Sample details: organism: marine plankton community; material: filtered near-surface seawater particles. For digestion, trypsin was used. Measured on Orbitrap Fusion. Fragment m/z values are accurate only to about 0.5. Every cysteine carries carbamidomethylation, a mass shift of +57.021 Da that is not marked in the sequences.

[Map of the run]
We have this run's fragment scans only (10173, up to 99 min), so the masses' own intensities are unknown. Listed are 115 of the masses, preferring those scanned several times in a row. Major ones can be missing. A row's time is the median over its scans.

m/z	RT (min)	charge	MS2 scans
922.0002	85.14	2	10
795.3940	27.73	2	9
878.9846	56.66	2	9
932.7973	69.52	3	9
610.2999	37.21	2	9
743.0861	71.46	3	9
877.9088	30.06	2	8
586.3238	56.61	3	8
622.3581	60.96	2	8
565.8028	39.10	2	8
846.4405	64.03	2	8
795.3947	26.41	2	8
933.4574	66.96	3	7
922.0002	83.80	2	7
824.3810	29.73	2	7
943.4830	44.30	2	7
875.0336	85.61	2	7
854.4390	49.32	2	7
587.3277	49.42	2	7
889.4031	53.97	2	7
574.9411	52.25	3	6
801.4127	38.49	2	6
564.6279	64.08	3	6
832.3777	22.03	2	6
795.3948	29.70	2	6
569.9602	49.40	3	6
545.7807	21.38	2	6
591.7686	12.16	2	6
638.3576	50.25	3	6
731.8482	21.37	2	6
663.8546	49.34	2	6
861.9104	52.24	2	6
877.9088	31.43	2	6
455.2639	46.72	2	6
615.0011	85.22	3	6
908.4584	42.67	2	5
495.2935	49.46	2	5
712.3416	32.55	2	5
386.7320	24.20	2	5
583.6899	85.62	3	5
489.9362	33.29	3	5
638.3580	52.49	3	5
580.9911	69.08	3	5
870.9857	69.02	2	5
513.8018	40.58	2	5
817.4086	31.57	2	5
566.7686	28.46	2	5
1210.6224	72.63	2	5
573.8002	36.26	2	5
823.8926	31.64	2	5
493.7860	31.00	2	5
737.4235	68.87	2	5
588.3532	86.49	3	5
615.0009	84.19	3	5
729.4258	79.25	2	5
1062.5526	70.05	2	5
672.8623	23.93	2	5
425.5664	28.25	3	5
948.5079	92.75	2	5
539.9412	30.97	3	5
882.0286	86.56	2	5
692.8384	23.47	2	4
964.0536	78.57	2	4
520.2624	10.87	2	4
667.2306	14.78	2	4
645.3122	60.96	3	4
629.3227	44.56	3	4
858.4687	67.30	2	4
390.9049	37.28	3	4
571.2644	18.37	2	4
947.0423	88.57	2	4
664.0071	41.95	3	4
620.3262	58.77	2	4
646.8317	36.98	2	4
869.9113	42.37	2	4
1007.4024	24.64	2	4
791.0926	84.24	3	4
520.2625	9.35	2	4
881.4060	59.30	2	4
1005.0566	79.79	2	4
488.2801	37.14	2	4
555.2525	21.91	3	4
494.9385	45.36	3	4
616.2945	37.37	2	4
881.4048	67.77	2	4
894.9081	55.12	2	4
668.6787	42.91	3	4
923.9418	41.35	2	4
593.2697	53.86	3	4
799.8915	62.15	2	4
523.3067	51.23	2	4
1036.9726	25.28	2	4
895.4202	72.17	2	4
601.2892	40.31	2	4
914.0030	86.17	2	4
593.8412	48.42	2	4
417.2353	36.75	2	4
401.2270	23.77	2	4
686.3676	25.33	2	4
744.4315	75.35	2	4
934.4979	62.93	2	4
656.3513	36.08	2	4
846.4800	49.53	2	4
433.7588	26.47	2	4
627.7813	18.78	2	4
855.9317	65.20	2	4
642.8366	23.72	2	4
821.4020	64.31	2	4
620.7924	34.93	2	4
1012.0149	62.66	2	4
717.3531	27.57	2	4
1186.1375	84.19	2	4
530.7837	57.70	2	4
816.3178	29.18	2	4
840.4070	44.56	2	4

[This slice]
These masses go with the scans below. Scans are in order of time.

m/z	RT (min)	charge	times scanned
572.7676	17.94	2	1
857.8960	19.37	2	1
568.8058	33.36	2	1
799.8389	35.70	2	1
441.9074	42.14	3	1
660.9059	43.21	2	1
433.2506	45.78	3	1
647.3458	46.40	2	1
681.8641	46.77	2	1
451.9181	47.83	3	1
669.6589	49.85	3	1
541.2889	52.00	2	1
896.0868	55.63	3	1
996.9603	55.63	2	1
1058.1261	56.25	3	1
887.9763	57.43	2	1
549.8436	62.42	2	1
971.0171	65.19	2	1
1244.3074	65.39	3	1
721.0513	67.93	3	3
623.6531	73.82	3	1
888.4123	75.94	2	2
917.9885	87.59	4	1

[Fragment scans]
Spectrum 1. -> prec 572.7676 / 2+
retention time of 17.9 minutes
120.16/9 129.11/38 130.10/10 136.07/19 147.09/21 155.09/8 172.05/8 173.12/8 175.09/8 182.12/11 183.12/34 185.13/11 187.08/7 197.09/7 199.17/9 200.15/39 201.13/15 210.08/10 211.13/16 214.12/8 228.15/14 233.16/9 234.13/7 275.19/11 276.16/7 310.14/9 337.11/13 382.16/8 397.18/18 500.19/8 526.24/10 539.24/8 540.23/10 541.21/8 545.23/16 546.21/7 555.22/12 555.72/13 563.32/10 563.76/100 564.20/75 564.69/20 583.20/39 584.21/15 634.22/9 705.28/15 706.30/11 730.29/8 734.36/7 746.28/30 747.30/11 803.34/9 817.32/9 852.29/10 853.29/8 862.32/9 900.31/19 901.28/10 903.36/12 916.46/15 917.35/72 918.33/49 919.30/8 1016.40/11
Assigned peaks:
- 147.09: y1
- 310.14: y2
- 397.18: y3
- 526.24: y4
- 583.20: y5
- 746.28: y6
- 917.35: y8
- 1016.40: y9
- 228.15: b2
- 129.11: y1-H2O
- 900.31: y8-NH3
- 210.08: b2-H2O
- 211.13: b2-NH3
- 382.16: b4-NH3
- 545.23: b5-NH3
- 730.29: b7-H2O
- 817.32: b8-H2O
- 200.15: a2
- 563.76: prec-H2O^2
- 136.07: Imm-Y
- 546.21: b5-NH3 iso1
- 584.21: y5 iso1
- 747.30: y6 iso1
- 901.28: y8-NH3 iso1
- 918.33: y8 iso1
Leading candidate: QVGNYGESYK
Confidence in the match: 99%

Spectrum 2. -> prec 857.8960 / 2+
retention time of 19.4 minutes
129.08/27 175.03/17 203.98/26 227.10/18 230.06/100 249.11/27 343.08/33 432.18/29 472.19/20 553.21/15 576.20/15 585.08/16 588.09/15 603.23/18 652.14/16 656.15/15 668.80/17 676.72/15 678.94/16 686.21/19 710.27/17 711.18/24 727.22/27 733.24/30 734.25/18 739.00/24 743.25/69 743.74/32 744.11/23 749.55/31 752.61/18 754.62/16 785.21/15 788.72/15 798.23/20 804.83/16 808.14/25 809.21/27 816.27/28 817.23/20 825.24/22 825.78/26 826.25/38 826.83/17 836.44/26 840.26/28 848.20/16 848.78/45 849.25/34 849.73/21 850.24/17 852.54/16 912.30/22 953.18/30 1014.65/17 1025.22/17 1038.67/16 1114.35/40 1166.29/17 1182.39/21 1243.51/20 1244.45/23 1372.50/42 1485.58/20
Assigned peaks:
- 432.18: y3
- 710.27: y5
- 825.24: y6
- 912.30: y7
- 1114.35: y9
- 1243.51: y10
- 1372.50: y11
- 1485.58: y12
- 743.25: y12^2
- 230.06: b2
- 343.08: b3
- 472.19: b4
- 129.08: y1-H2O
- 848.78: prec-H2O^2
Leading candidate: TQIEETTSDYDREK
Confidence in the match: 99%

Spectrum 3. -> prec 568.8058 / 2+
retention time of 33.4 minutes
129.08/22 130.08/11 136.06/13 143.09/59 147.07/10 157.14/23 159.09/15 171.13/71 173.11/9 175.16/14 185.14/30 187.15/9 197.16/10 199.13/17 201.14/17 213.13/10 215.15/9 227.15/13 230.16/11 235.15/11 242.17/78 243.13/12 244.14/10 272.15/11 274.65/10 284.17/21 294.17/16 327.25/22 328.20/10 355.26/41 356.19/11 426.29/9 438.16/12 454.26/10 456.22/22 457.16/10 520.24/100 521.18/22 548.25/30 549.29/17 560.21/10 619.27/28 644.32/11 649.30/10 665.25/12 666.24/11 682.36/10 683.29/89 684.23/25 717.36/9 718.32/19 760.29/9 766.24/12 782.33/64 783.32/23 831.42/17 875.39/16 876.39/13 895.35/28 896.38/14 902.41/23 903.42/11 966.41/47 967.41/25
Assigned peaks:
- 147.07: y1
- 294.17: y2
- 520.24: y4
- 683.29: y5
- 782.33: y6
- 895.35: y7
- 966.41: y8
- 171.13: b2
- 242.17: b3
- 355.26: b4
- 454.26: b5
- 129.08: y1-H2O
- 665.25: y5-H2O
- 143.09: a2
- 327.25: a4
- 136.06: Imm-Y
- 356.19: b4 iso1
- 521.18: y4 iso1
- 684.23: y5 iso1
- 783.32: y6 iso1
- 896.38: y7 iso1
- 967.41: y8 iso1
Leading candidate: AVALVYPEM(+15.99)K
Confidence in the match: 99%

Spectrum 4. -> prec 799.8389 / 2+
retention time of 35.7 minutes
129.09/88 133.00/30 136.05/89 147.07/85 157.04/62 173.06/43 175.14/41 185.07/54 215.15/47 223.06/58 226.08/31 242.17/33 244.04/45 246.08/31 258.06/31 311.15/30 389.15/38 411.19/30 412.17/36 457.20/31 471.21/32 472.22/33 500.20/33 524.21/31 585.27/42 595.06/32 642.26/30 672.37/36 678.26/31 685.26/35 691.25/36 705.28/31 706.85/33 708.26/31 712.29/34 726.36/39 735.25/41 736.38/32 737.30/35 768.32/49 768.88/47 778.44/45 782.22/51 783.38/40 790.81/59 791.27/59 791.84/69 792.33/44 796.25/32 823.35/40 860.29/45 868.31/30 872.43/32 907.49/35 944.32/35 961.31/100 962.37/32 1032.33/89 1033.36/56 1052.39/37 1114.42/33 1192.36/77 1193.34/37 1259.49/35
Assigned peaks:
- 147.07: y1
- 457.20: y3
- 585.27: y5
- 860.29: y7
- 961.31: y8
- 1032.33: y9
- 1192.36: y10
- 678.26: y11^2
- 157.04: b2
- 244.04: b3
- 226.08: b3-H2O
- 389.15: b4-H2O
- 129.09: a2 or y1-H2O
- 790.81: prec-H2O^2
- 136.05: Imm-Y
- 962.37: y8 iso1
- 1033.36: y9 iso1
- 1193.34: y10 iso1
Leading candidate: GVSYCATCDGAFYK
Confidence in the match: 99%

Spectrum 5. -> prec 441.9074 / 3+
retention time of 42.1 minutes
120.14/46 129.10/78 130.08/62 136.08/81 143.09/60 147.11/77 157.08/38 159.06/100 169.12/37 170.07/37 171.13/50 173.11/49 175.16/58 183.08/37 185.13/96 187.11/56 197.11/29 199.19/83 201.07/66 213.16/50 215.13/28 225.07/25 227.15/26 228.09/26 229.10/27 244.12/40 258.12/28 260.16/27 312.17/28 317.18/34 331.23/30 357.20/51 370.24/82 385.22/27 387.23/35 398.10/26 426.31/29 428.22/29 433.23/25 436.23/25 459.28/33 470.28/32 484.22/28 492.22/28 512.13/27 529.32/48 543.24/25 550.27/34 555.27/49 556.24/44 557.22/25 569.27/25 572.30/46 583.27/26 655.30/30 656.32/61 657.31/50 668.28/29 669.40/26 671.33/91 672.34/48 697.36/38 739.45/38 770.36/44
Assigned peaks:
- 147.11: y1
- 244.12: y2
- 331.23: y3
- 555.27: y5
- 668.28: y6
- 484.22: y9^2
- 569.27: y11^2
- 258.12: b2
- 357.20: b3
- 428.22: b4
- 656.32: b6
- 385.22: b7^2
- 129.10: y1-H2O
- 227.15: y2-NH3
- 436.23: prec-H2O^3
- 159.06: Imm-W
Leading candidate: WAVAEVLSHSPK
Confidence in the match: 99%

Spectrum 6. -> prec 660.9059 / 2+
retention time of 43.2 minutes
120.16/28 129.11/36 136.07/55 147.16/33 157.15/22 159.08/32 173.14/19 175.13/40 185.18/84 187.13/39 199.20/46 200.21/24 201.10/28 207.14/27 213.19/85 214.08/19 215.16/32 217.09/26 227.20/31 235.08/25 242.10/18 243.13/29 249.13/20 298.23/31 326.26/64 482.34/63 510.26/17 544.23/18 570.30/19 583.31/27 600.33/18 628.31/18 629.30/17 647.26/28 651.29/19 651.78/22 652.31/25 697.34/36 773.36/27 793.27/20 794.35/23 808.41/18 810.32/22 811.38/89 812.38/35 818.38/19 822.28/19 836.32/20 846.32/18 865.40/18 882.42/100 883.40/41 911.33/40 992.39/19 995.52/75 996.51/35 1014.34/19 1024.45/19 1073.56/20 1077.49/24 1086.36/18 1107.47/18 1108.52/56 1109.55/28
Assigned peaks:
- 175.13: y1
- 482.34: y4
- 583.31: y5
- 697.34: y6
- 811.38: y7
- 882.42: y8
- 995.52: y9
- 1108.52: y10
- 213.19: b2
- 326.26: b3
- 510.26: b5
- 157.15: y1-H2O
- 794.35: y7-NH3
- 865.40: y8-NH3
- 185.18: a2
- 298.23: a3
- 651.78: prec-H2O^2
- 812.38: y7 iso1
- 883.40: y8 iso1
- 996.51: y9 iso1
- 1109.55: y10 iso1
Leading candidate: LVILANNTPPLR
Confidence in the match: 99%

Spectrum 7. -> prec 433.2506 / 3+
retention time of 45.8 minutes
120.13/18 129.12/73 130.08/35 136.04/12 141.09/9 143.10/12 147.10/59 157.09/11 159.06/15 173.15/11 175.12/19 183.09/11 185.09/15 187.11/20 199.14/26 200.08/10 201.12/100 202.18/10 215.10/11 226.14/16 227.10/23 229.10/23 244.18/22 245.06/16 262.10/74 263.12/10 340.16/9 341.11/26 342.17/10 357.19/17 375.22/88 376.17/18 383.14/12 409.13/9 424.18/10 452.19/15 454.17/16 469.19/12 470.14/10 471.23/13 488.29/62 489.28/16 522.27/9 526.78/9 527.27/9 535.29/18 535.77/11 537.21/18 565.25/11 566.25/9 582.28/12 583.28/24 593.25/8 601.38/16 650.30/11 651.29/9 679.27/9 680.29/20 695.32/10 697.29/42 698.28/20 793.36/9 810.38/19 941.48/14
Assigned peaks:
- 147.10: y1
- 262.10: y2
- 375.22: y3
- 488.29: y4
- 601.38: y5
- 941.48: y8
- 535.29: y9^2
- 229.10: b2
- 454.17: b4
- 583.28: b5
- 697.29: b6
- 810.38: b7
- 129.12: y1-H2O
- 565.25: b5-H2O
- 679.27: b6-H2O
- 201.12: a2
- 340.16: b3-NH3 or b6-H2O^2
- 357.19: b3 or y3-H2O
- 471.23: y8^2 or y4-NH3
- 376.17: y3 iso1
- 489.28: y4 iso1
- 698.28: b6 iso1
Leading candidate: DLKPENILLDK
Confidence in the match: 50%
Other possibilities: DIKPENILLDK (confidence 50%)

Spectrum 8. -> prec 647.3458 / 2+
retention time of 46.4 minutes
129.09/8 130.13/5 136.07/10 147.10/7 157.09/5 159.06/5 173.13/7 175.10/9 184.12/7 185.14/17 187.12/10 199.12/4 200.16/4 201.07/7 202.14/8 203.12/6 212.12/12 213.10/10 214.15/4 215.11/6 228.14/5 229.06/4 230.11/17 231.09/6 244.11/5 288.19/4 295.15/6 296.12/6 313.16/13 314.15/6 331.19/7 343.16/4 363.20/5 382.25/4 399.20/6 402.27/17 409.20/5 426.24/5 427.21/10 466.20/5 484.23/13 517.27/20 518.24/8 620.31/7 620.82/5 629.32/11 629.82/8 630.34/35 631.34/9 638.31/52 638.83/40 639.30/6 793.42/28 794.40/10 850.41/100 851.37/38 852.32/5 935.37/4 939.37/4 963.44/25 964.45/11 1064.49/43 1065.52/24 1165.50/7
Assigned peaks:
- 175.10: y1
- 288.19: y2
- 402.27: y3
- 517.27: y4
- 630.34: y5
- 793.42: y6
- 850.41: y7
- 963.44: y8
- 1064.49: y9
- 230.11: b2
- 331.19: b3
- 157.09: y1-H2O
- 212.12: b2-H2O
- 313.16: b3-H2O
- 426.24: b4-H2O
- 427.21: b4-NH3
- 484.23: b5-NH3
- 202.14: a2
- 638.31: prec-H2O^2
- 136.07: Imm-Y
- 518.24: y4 iso1
- 631.34: y5 iso1
- 794.40: y6 iso1
- 851.37: y7 iso1
- 964.45: y8 iso1
- 1065.52: y9 iso1
Leading candidate: QTTLGYIDNLR
Confidence in the match: 99%

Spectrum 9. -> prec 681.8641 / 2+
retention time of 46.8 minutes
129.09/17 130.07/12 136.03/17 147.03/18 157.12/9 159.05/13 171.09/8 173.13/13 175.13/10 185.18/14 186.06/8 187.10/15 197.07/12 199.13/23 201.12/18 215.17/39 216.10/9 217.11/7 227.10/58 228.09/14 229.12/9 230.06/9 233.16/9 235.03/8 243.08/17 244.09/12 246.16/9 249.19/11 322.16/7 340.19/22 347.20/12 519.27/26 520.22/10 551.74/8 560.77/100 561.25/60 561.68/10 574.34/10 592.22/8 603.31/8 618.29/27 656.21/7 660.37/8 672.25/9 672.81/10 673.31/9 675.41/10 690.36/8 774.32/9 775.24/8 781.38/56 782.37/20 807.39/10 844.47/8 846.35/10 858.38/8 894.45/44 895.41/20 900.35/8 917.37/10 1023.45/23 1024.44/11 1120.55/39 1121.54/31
Assigned peaks:
- 147.03: y1
- 246.16: y2
- 347.20: y3
- 519.27: y5
- 618.29: y6
- 781.38: y7
- 894.45: y8
- 1023.45: y9
- 1120.55: y10
- 560.77: y10^2
- 243.08: b2
- 340.19: b3
- 844.47: b7
- 129.09: y1-H2O
- 322.16: b3-H2O
- 215.17: a2
- 672.81: prec-H2O^2
- 136.03: Imm-Y
- 520.22: y5 iso1
- 782.37: y7 iso1
- 895.41: y8 iso1
- 1024.44: y9 iso1
- 1121.54: y10 iso1
Leading candidate: ELPEIYVGDTVK
Confidence in the match: 99%

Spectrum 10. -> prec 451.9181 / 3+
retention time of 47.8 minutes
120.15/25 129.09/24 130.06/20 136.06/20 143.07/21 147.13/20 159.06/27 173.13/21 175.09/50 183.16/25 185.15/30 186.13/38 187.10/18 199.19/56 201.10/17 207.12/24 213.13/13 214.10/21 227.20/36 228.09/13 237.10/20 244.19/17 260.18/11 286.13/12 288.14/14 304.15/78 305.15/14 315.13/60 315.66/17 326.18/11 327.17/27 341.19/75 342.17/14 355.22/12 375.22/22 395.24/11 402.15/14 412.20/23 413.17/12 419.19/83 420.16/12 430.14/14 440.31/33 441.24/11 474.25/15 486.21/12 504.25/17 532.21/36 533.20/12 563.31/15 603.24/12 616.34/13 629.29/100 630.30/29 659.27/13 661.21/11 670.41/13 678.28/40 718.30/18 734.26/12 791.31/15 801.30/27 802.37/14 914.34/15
Assigned peaks: no ion series assigned
Leading candidate: unassigned

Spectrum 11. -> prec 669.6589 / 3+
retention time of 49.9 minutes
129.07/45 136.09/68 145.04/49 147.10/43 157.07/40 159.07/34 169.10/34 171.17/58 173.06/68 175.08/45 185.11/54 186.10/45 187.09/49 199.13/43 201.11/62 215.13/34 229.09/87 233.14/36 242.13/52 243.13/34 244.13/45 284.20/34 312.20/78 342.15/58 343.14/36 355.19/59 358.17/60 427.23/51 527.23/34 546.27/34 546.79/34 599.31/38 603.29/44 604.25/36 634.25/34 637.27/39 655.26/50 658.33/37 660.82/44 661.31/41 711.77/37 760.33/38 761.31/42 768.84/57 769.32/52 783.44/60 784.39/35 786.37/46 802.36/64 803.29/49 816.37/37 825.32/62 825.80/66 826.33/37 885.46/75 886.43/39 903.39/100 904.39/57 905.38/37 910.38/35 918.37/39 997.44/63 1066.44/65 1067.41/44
Assigned peaks:
- 175.08: y1
- 312.20: y2
- 427.23: y3
- 655.26: y5
- 802.36: y6
- 903.39: y7
- 1066.44: y8
- 768.84: y12^2
- 825.32: y13^2
- 918.37: y15^2
- 173.06: b2
- 358.17: b4
- 603.29: b11^2
- 145.04: a2
- 136.09: Imm-Y
- 904.39: y7 iso1
- 1067.41: y8 iso1
Leading candidate: ATNALDLNQYTFEVDHR
Confidence in the match: 99%

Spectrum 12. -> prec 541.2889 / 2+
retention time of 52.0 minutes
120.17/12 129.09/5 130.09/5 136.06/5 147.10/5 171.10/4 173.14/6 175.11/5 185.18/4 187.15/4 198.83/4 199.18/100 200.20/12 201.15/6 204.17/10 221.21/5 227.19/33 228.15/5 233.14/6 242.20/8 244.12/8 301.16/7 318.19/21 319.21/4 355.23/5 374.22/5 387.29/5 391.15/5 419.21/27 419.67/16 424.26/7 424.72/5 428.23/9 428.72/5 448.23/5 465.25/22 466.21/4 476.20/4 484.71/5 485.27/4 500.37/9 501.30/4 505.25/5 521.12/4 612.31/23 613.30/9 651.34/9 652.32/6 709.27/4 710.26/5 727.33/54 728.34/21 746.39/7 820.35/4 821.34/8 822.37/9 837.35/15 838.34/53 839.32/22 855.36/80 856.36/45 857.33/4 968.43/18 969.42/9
Assigned peaks:
- 147.10: y1
- 204.17: y2
- 318.19: y3
- 465.25: y4
- 233.14: y4^2
- 612.31: y5
- 727.33: y6
- 855.36: y7
- 428.23: y7^2
- 968.43: y8
- 484.71: y8^2
- 227.19: b2
- 355.23: b3
- 129.09: y1-H2O
- 187.15: y2-NH3
- 301.16: y3-NH3
- 448.23: y4-NH3
- 709.27: y6-H2O
- 710.26: y6-NH3
- 837.35: y7-H2O
- 838.34: y7-NH3
- 419.21: y7-H2O^2
- 746.39: b6-H2O
- 199.18: a2
- 120.17: Imm-F
- 466.21: y4 iso1
- 613.30: y5 iso1
- 728.34: y6 iso1
- 839.32: y7-NH3 iso1
- 856.36: y7 iso1
- 969.42: y8 iso1
Leading candidate: LLQDFFNGK
Confidence in the match: 99%

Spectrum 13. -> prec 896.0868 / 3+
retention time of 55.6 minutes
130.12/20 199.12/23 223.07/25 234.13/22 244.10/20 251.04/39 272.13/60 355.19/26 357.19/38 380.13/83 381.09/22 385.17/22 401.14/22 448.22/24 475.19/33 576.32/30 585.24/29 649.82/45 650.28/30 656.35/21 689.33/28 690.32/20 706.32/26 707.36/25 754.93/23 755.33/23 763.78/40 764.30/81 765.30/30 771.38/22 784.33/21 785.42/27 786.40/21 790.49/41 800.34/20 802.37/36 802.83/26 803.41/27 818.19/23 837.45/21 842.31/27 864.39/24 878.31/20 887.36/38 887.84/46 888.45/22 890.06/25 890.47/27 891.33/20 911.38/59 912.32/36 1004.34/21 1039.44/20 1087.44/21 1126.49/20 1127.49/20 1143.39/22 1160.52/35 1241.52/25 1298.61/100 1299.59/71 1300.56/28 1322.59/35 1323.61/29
Assigned peaks: no ion series assigned
Leading candidate: not identified

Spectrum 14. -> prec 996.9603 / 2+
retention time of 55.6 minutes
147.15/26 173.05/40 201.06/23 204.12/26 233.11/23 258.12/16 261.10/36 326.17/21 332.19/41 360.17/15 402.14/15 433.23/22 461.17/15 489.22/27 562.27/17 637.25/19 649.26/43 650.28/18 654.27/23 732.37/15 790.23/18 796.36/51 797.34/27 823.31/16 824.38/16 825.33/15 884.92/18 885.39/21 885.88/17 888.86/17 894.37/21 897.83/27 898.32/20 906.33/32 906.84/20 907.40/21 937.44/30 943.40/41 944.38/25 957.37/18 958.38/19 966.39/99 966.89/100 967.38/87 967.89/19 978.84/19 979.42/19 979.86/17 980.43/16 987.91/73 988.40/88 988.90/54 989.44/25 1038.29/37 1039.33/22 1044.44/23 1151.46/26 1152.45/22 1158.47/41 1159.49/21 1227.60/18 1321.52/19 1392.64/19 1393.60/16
Assigned peaks:
- 147.15: y1
- 204.12: y2
- 332.19: y4
- 433.23: y5
- 562.27: y6
- 649.26: y7
- 796.36: y8
- 943.40: y9
- 1044.44: y10
- 1158.47: y11
- 1392.64: y13
- 201.06: b2
- 258.12: b3
- 173.05: a2
- 988.40: prec-H2O^2
- 650.28: y7 iso1
- 797.34: y8 iso1
- 944.38: y9 iso1
- 1159.49: y11 iso1
- 1393.60: y13 iso1
Leading candidate: TVGGGDNSFNTFFSETGAGK
Confidence in the match: 90%

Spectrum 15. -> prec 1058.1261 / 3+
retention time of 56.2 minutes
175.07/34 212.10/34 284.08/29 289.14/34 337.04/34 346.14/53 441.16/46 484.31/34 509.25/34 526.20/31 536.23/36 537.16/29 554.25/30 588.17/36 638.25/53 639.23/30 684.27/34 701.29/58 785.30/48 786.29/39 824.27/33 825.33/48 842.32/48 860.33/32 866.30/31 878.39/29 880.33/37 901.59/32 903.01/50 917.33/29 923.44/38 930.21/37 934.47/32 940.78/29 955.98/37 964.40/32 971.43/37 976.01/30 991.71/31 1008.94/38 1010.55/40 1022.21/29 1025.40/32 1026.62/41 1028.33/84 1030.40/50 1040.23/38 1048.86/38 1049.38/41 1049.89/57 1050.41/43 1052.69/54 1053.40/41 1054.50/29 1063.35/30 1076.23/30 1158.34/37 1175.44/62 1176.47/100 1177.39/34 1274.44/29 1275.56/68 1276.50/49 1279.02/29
Assigned peaks:
- 175.07: y1
- 701.29: y7
- 536.23: b4
- 1053.40: b9
- 1054.50: b9 iso1
Leading candidate: MCDEDETTALVCDN(+0.98)GSGLVKAGFAGDDAPR
Confidence in the match: 40%

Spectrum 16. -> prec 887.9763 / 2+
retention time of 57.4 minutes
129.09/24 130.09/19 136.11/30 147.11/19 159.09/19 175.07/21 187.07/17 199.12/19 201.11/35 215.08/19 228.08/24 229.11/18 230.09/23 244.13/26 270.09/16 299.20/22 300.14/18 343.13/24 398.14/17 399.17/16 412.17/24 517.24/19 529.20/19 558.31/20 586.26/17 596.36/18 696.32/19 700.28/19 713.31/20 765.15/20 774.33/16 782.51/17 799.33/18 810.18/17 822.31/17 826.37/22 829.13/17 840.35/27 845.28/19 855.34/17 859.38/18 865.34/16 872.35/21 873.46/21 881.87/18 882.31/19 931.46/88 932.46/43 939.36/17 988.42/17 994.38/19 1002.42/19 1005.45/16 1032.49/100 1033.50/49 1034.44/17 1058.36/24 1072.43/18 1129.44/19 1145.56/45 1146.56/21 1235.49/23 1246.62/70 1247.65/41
Assigned peaks: no ion series assigned
Leading candidate: no confident match

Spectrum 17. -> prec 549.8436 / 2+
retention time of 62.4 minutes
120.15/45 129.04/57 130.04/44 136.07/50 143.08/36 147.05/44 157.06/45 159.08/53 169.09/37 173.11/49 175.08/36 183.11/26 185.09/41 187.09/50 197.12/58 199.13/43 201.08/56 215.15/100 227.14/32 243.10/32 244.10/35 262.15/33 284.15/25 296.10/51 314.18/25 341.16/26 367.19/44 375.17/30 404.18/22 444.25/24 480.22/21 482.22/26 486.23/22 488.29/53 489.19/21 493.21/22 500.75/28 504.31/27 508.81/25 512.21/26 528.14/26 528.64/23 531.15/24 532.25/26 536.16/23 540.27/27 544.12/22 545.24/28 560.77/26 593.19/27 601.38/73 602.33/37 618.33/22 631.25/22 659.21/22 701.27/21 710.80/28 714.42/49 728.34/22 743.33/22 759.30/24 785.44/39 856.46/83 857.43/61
Assigned peaks:
- 147.05: y1
- 262.15: y2
- 375.17: y3
- 488.29: y4
- 601.38: y5
- 714.42: y6
- 785.44: y7
- 856.46: y8
- 243.10: b2
- 314.18: b3
- 129.04: y1-H2O
- 296.10: b3-H2O
- 367.19: b4-H2O
- 480.22: b5-H2O
- 215.15: a2
- 489.19: y4 iso1
- 602.33: y5 iso1
Leading candidate: EIAALLLIDK
Confidence in the match: 99%

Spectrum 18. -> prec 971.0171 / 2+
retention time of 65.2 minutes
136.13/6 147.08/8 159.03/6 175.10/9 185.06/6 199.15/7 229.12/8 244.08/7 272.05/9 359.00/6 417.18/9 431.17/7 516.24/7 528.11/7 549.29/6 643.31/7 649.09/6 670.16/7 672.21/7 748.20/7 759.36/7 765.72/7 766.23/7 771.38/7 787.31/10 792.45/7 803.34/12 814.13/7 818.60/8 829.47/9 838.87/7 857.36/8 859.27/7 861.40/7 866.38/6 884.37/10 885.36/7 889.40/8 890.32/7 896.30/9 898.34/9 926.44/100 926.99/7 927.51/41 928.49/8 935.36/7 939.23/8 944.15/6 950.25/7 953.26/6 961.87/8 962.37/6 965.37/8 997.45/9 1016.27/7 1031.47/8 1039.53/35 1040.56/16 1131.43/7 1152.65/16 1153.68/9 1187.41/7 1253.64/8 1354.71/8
Assigned peaks:
- 175.10: y1
- 417.18: y3
- 643.31: y5
- 829.47: y7
- 926.44: y8
- 1039.53: y9
- 1152.65: y10
- 1253.64: y11
- 1354.71: y12
- 857.36: y16^2
- 229.12: b2
- 670.16: b7-H2O
- 771.38: b8-H2O
- 884.37: b9-H2O
- 997.45: b10-H2O
- 961.87: prec-H2O^2
- 1040.56: y9 iso1
- 1153.68: y10 iso1
Leading candidate: VEDAGDTTLLPGELIELR
Confidence in the match: 99%

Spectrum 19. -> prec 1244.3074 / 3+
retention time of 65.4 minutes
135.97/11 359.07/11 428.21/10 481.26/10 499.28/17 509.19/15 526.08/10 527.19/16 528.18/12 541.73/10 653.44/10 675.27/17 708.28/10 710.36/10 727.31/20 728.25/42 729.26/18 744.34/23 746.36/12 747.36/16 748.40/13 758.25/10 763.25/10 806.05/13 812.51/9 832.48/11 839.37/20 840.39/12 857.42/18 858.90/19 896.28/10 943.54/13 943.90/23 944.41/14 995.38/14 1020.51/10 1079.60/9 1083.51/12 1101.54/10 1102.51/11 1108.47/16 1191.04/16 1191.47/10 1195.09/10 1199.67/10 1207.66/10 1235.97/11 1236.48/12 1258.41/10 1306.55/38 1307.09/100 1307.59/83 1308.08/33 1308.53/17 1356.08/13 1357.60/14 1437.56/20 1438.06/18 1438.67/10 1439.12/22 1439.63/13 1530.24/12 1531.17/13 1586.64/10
Assigned peaks:
- 747.36: y7
- 1199.67: y11
- 858.90: y16^2
- 1258.41: y24^2
- 1307.09: y25^2
- 1356.08: y26^2
- 1437.56: y27^2
- 1530.24: y29^2
- 359.07: b4
- 744.34: b8
- 857.42: b9
- 1020.51: b10
- 428.21: b5-H2O
- 527.19: b6-H2O
- 727.31: b8-NH3
- 1101.54: b11-H2O
- 1102.51: b11-NH3
- 839.37: b9-H2O or y24^3
- 135.97: Imm-Y
Leading candidate: GSITSVQAIYVPADDLTDPAPATTFSHLDATTVLSR
Confidence in the match: 90%

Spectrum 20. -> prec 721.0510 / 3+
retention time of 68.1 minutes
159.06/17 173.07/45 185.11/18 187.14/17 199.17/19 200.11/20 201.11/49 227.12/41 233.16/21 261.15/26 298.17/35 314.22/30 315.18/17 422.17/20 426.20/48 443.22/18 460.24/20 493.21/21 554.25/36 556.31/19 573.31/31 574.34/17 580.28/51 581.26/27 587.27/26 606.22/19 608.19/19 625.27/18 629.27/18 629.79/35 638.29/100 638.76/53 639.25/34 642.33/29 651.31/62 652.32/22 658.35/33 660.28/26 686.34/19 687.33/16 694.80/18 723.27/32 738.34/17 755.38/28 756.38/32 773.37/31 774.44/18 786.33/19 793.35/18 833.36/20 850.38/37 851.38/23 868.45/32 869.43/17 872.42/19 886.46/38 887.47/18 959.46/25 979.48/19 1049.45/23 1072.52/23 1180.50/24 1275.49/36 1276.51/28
Assigned peaks: no ion series assigned
Leading candidate: not identified

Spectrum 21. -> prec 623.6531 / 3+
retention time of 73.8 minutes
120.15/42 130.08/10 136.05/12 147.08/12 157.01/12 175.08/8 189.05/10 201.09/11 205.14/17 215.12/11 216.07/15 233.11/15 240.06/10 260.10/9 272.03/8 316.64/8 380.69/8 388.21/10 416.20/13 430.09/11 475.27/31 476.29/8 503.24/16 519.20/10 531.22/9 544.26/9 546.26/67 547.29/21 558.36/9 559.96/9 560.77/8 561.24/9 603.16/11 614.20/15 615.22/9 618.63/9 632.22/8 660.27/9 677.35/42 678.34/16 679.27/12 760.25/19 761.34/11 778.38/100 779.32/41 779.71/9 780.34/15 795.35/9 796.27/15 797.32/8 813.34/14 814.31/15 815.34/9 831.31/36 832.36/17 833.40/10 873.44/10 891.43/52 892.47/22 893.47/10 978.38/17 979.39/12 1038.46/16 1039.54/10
Assigned peaks:
- 147.08: y1
- 260.10: y2
- 388.21: y3
- 475.27: y4
- 546.26: y5
- 677.35: y6
- 778.38: y7
- 891.43: y8
- 1038.46: y9
- 189.05: b2
- 503.24: b5
- 632.22: b6
- 760.25: b7
- 831.31: b8
- 416.20: b8^2
- 978.38: b9
- 660.27: y6-NH3
- 272.03: b3-H2O
- 614.20: b6-H2O
- 813.34: b8-H2O
- 796.27: b15-H2O^2
- 120.15: Imm-F
- 476.29: y4 iso1
- 547.29: y5 iso1
- 678.34: y6 iso1
- 779.32: y7 iso1
- 832.36: b8 iso1
- 892.47: y8 iso1
- 979.39: b9 iso1
- 1039.54: y9 iso1
Leading candidate: TSTNVEQAFLTMASQIK
Confidence in the match: 99%

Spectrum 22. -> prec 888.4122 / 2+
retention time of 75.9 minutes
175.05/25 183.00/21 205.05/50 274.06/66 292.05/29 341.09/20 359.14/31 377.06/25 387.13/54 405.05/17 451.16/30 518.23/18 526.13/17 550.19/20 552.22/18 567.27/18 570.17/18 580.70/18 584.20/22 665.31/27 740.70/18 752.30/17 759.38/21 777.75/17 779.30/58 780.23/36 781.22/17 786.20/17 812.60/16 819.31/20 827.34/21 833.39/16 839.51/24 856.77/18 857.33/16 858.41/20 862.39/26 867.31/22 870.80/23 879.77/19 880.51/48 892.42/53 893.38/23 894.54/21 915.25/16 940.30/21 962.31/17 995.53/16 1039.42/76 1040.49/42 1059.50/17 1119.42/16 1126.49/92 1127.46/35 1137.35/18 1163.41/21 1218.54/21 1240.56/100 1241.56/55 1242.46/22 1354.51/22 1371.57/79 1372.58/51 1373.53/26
Assigned peaks:
- 175.05: y1
- 451.16: y3
- 550.19: y4
- 665.31: y5
- 779.30: y6
- 892.42: y7
- 1039.42: y8
- 1126.49: y9
- 1240.56: y10
- 1371.57: y11
- 205.05: b2
- 292.05: b3
- 405.05: b4
- 1354.51: y11-NH3
- 274.06: b3-H2O
- 387.13: b4-H2O
- 518.23: b5-H2O
- 867.31: b8-NH3
- 377.06: a4
- 780.23: y6 iso1
- 893.38: y7 iso1
- 1040.49: y8 iso1
- 1127.46: y9 iso1
- 1241.56: y10 iso1
- 1372.58: y11 iso1
Leading candidate: GM(+15.99)SIMNSFINDVFER
Confidence in the match: 99%

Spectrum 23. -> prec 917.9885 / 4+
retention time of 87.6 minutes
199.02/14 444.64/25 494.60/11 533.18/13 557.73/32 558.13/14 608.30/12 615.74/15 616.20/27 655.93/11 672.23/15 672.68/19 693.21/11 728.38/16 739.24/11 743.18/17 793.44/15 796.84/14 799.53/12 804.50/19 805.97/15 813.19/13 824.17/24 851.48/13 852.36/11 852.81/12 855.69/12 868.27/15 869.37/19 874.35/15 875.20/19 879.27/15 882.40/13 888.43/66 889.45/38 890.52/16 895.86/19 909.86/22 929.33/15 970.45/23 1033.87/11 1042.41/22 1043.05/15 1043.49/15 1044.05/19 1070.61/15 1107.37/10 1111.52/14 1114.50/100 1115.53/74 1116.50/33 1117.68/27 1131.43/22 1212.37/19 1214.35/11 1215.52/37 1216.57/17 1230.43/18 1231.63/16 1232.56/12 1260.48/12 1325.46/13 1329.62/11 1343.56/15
Assigned peaks:
- 888.43: y8
- 444.64: y8^2
- 1114.50: y10
- 557.73: y10^2
- 1215.52: y11
- 608.30: y11^2
- 1042.41: y20^2
- 874.35: b8
- 1131.43: b11
- 1230.43: b12
- 1343.56: b13
- 889.45: y8 iso1
- 1115.53: y10 iso1
- 1216.57: y11 iso1
Leading candidate: LFSENPDAISGVILEPIVGNAGFITPEPGFLEGLR
Confidence in the match: 90%

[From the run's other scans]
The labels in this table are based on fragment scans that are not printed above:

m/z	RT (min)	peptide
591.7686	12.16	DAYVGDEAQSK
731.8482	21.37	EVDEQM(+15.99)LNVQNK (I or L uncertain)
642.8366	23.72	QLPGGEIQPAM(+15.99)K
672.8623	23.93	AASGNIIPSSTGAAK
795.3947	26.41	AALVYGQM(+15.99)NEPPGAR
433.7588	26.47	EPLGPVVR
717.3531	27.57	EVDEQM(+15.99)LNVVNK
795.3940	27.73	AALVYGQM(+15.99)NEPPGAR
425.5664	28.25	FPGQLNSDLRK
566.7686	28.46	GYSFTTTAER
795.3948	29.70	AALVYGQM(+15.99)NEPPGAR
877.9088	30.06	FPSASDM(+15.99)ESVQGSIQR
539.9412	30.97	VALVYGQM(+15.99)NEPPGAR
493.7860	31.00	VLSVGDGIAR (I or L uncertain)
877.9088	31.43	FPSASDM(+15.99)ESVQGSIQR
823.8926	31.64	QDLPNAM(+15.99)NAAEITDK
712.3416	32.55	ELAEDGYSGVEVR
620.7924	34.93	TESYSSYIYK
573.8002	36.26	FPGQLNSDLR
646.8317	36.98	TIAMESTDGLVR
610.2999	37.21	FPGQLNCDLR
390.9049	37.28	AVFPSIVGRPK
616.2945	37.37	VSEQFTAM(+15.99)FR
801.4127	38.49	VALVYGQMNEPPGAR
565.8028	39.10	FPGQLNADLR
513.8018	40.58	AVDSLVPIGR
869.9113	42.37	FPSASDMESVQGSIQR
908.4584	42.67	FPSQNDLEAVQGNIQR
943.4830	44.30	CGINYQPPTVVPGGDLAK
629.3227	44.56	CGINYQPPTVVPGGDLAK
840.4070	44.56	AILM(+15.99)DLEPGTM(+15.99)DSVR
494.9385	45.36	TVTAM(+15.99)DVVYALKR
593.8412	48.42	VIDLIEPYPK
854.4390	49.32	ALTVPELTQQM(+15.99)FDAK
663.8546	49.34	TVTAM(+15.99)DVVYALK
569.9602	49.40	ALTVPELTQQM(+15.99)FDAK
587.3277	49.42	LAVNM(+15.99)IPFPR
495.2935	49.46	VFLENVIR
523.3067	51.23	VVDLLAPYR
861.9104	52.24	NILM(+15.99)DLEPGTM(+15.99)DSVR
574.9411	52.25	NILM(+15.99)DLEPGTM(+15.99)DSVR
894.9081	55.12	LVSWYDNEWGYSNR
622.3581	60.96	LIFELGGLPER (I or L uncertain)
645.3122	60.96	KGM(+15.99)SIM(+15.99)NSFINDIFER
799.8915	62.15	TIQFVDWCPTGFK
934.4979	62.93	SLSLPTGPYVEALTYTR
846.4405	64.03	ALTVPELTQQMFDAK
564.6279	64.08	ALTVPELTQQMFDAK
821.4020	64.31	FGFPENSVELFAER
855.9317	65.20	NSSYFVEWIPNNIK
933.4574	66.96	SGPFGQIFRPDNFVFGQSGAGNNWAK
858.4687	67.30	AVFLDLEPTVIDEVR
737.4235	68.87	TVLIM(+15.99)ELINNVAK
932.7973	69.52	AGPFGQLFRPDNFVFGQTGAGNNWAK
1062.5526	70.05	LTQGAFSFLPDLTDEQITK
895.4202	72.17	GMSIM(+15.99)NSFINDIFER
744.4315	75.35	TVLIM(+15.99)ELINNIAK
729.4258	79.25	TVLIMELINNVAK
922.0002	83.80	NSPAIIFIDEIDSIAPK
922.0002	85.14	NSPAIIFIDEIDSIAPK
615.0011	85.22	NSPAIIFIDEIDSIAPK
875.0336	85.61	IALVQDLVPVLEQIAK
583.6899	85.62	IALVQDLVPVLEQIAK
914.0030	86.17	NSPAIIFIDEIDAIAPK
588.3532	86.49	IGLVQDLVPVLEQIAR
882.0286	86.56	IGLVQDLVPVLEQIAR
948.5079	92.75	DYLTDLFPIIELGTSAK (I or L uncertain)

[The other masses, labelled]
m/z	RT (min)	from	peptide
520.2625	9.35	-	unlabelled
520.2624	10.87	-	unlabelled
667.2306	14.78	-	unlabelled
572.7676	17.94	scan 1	QVGNYGESYK
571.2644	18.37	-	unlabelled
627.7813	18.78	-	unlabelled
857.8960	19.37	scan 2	TQIEETTSDYDREK
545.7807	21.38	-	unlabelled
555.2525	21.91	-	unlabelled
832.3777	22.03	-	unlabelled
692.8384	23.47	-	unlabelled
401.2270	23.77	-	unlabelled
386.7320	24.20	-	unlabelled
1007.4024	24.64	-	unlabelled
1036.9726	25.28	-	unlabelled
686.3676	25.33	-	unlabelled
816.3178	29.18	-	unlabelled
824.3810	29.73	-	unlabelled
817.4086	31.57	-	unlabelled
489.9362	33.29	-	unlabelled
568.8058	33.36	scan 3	AVALVYPEM(+15.99)K
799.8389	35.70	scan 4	GVSYCATCDGAFYK
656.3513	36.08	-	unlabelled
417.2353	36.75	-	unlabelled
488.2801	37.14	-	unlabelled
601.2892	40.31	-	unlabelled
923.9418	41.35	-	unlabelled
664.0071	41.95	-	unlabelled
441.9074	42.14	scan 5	WAVAEVLSHSPK
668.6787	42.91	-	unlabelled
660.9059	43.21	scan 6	LVILANNTPPLR
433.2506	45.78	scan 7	DLKPENILLDK (I or L uncertain)
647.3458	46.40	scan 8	QTTLGYIDNLR
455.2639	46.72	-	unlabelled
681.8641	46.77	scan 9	ELPEIYVGDTVK
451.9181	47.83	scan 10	unlabelled
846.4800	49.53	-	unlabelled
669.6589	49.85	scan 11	ATNALDLNQYTFEVDHR
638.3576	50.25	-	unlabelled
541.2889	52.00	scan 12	LLQDFFNGK
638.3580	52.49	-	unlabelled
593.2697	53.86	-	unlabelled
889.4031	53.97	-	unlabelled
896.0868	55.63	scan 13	unlabelled
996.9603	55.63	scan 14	TVGGGDNSFNTFFSETGAGK
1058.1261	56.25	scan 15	MCDEDETTALVCDN(+0.98)GSGLVKAGFAGDDAPR (only a guess)
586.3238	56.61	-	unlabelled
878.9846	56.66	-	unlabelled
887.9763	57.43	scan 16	unlabelled
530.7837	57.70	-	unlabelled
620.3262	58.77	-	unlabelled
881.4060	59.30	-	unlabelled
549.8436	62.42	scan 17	EIAALLLIDK
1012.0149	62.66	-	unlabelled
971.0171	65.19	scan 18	VEDAGDTTLLPGELIELR
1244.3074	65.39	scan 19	GSITSVQAIYVPADDLTDPAPATTFSHLDATTVLSR
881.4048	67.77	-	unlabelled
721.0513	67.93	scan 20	unlabelled
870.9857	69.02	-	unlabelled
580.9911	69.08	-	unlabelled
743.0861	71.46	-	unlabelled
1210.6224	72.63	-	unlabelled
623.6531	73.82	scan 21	TSTNVEQAFLTMASQIK
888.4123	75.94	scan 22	GM(+15.99)SIMNSFINDVFER
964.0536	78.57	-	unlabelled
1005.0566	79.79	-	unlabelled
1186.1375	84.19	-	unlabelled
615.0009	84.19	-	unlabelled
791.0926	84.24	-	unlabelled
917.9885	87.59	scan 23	LFSENPDAISGVILEPIVGNAGFITPEPGFLEGLR
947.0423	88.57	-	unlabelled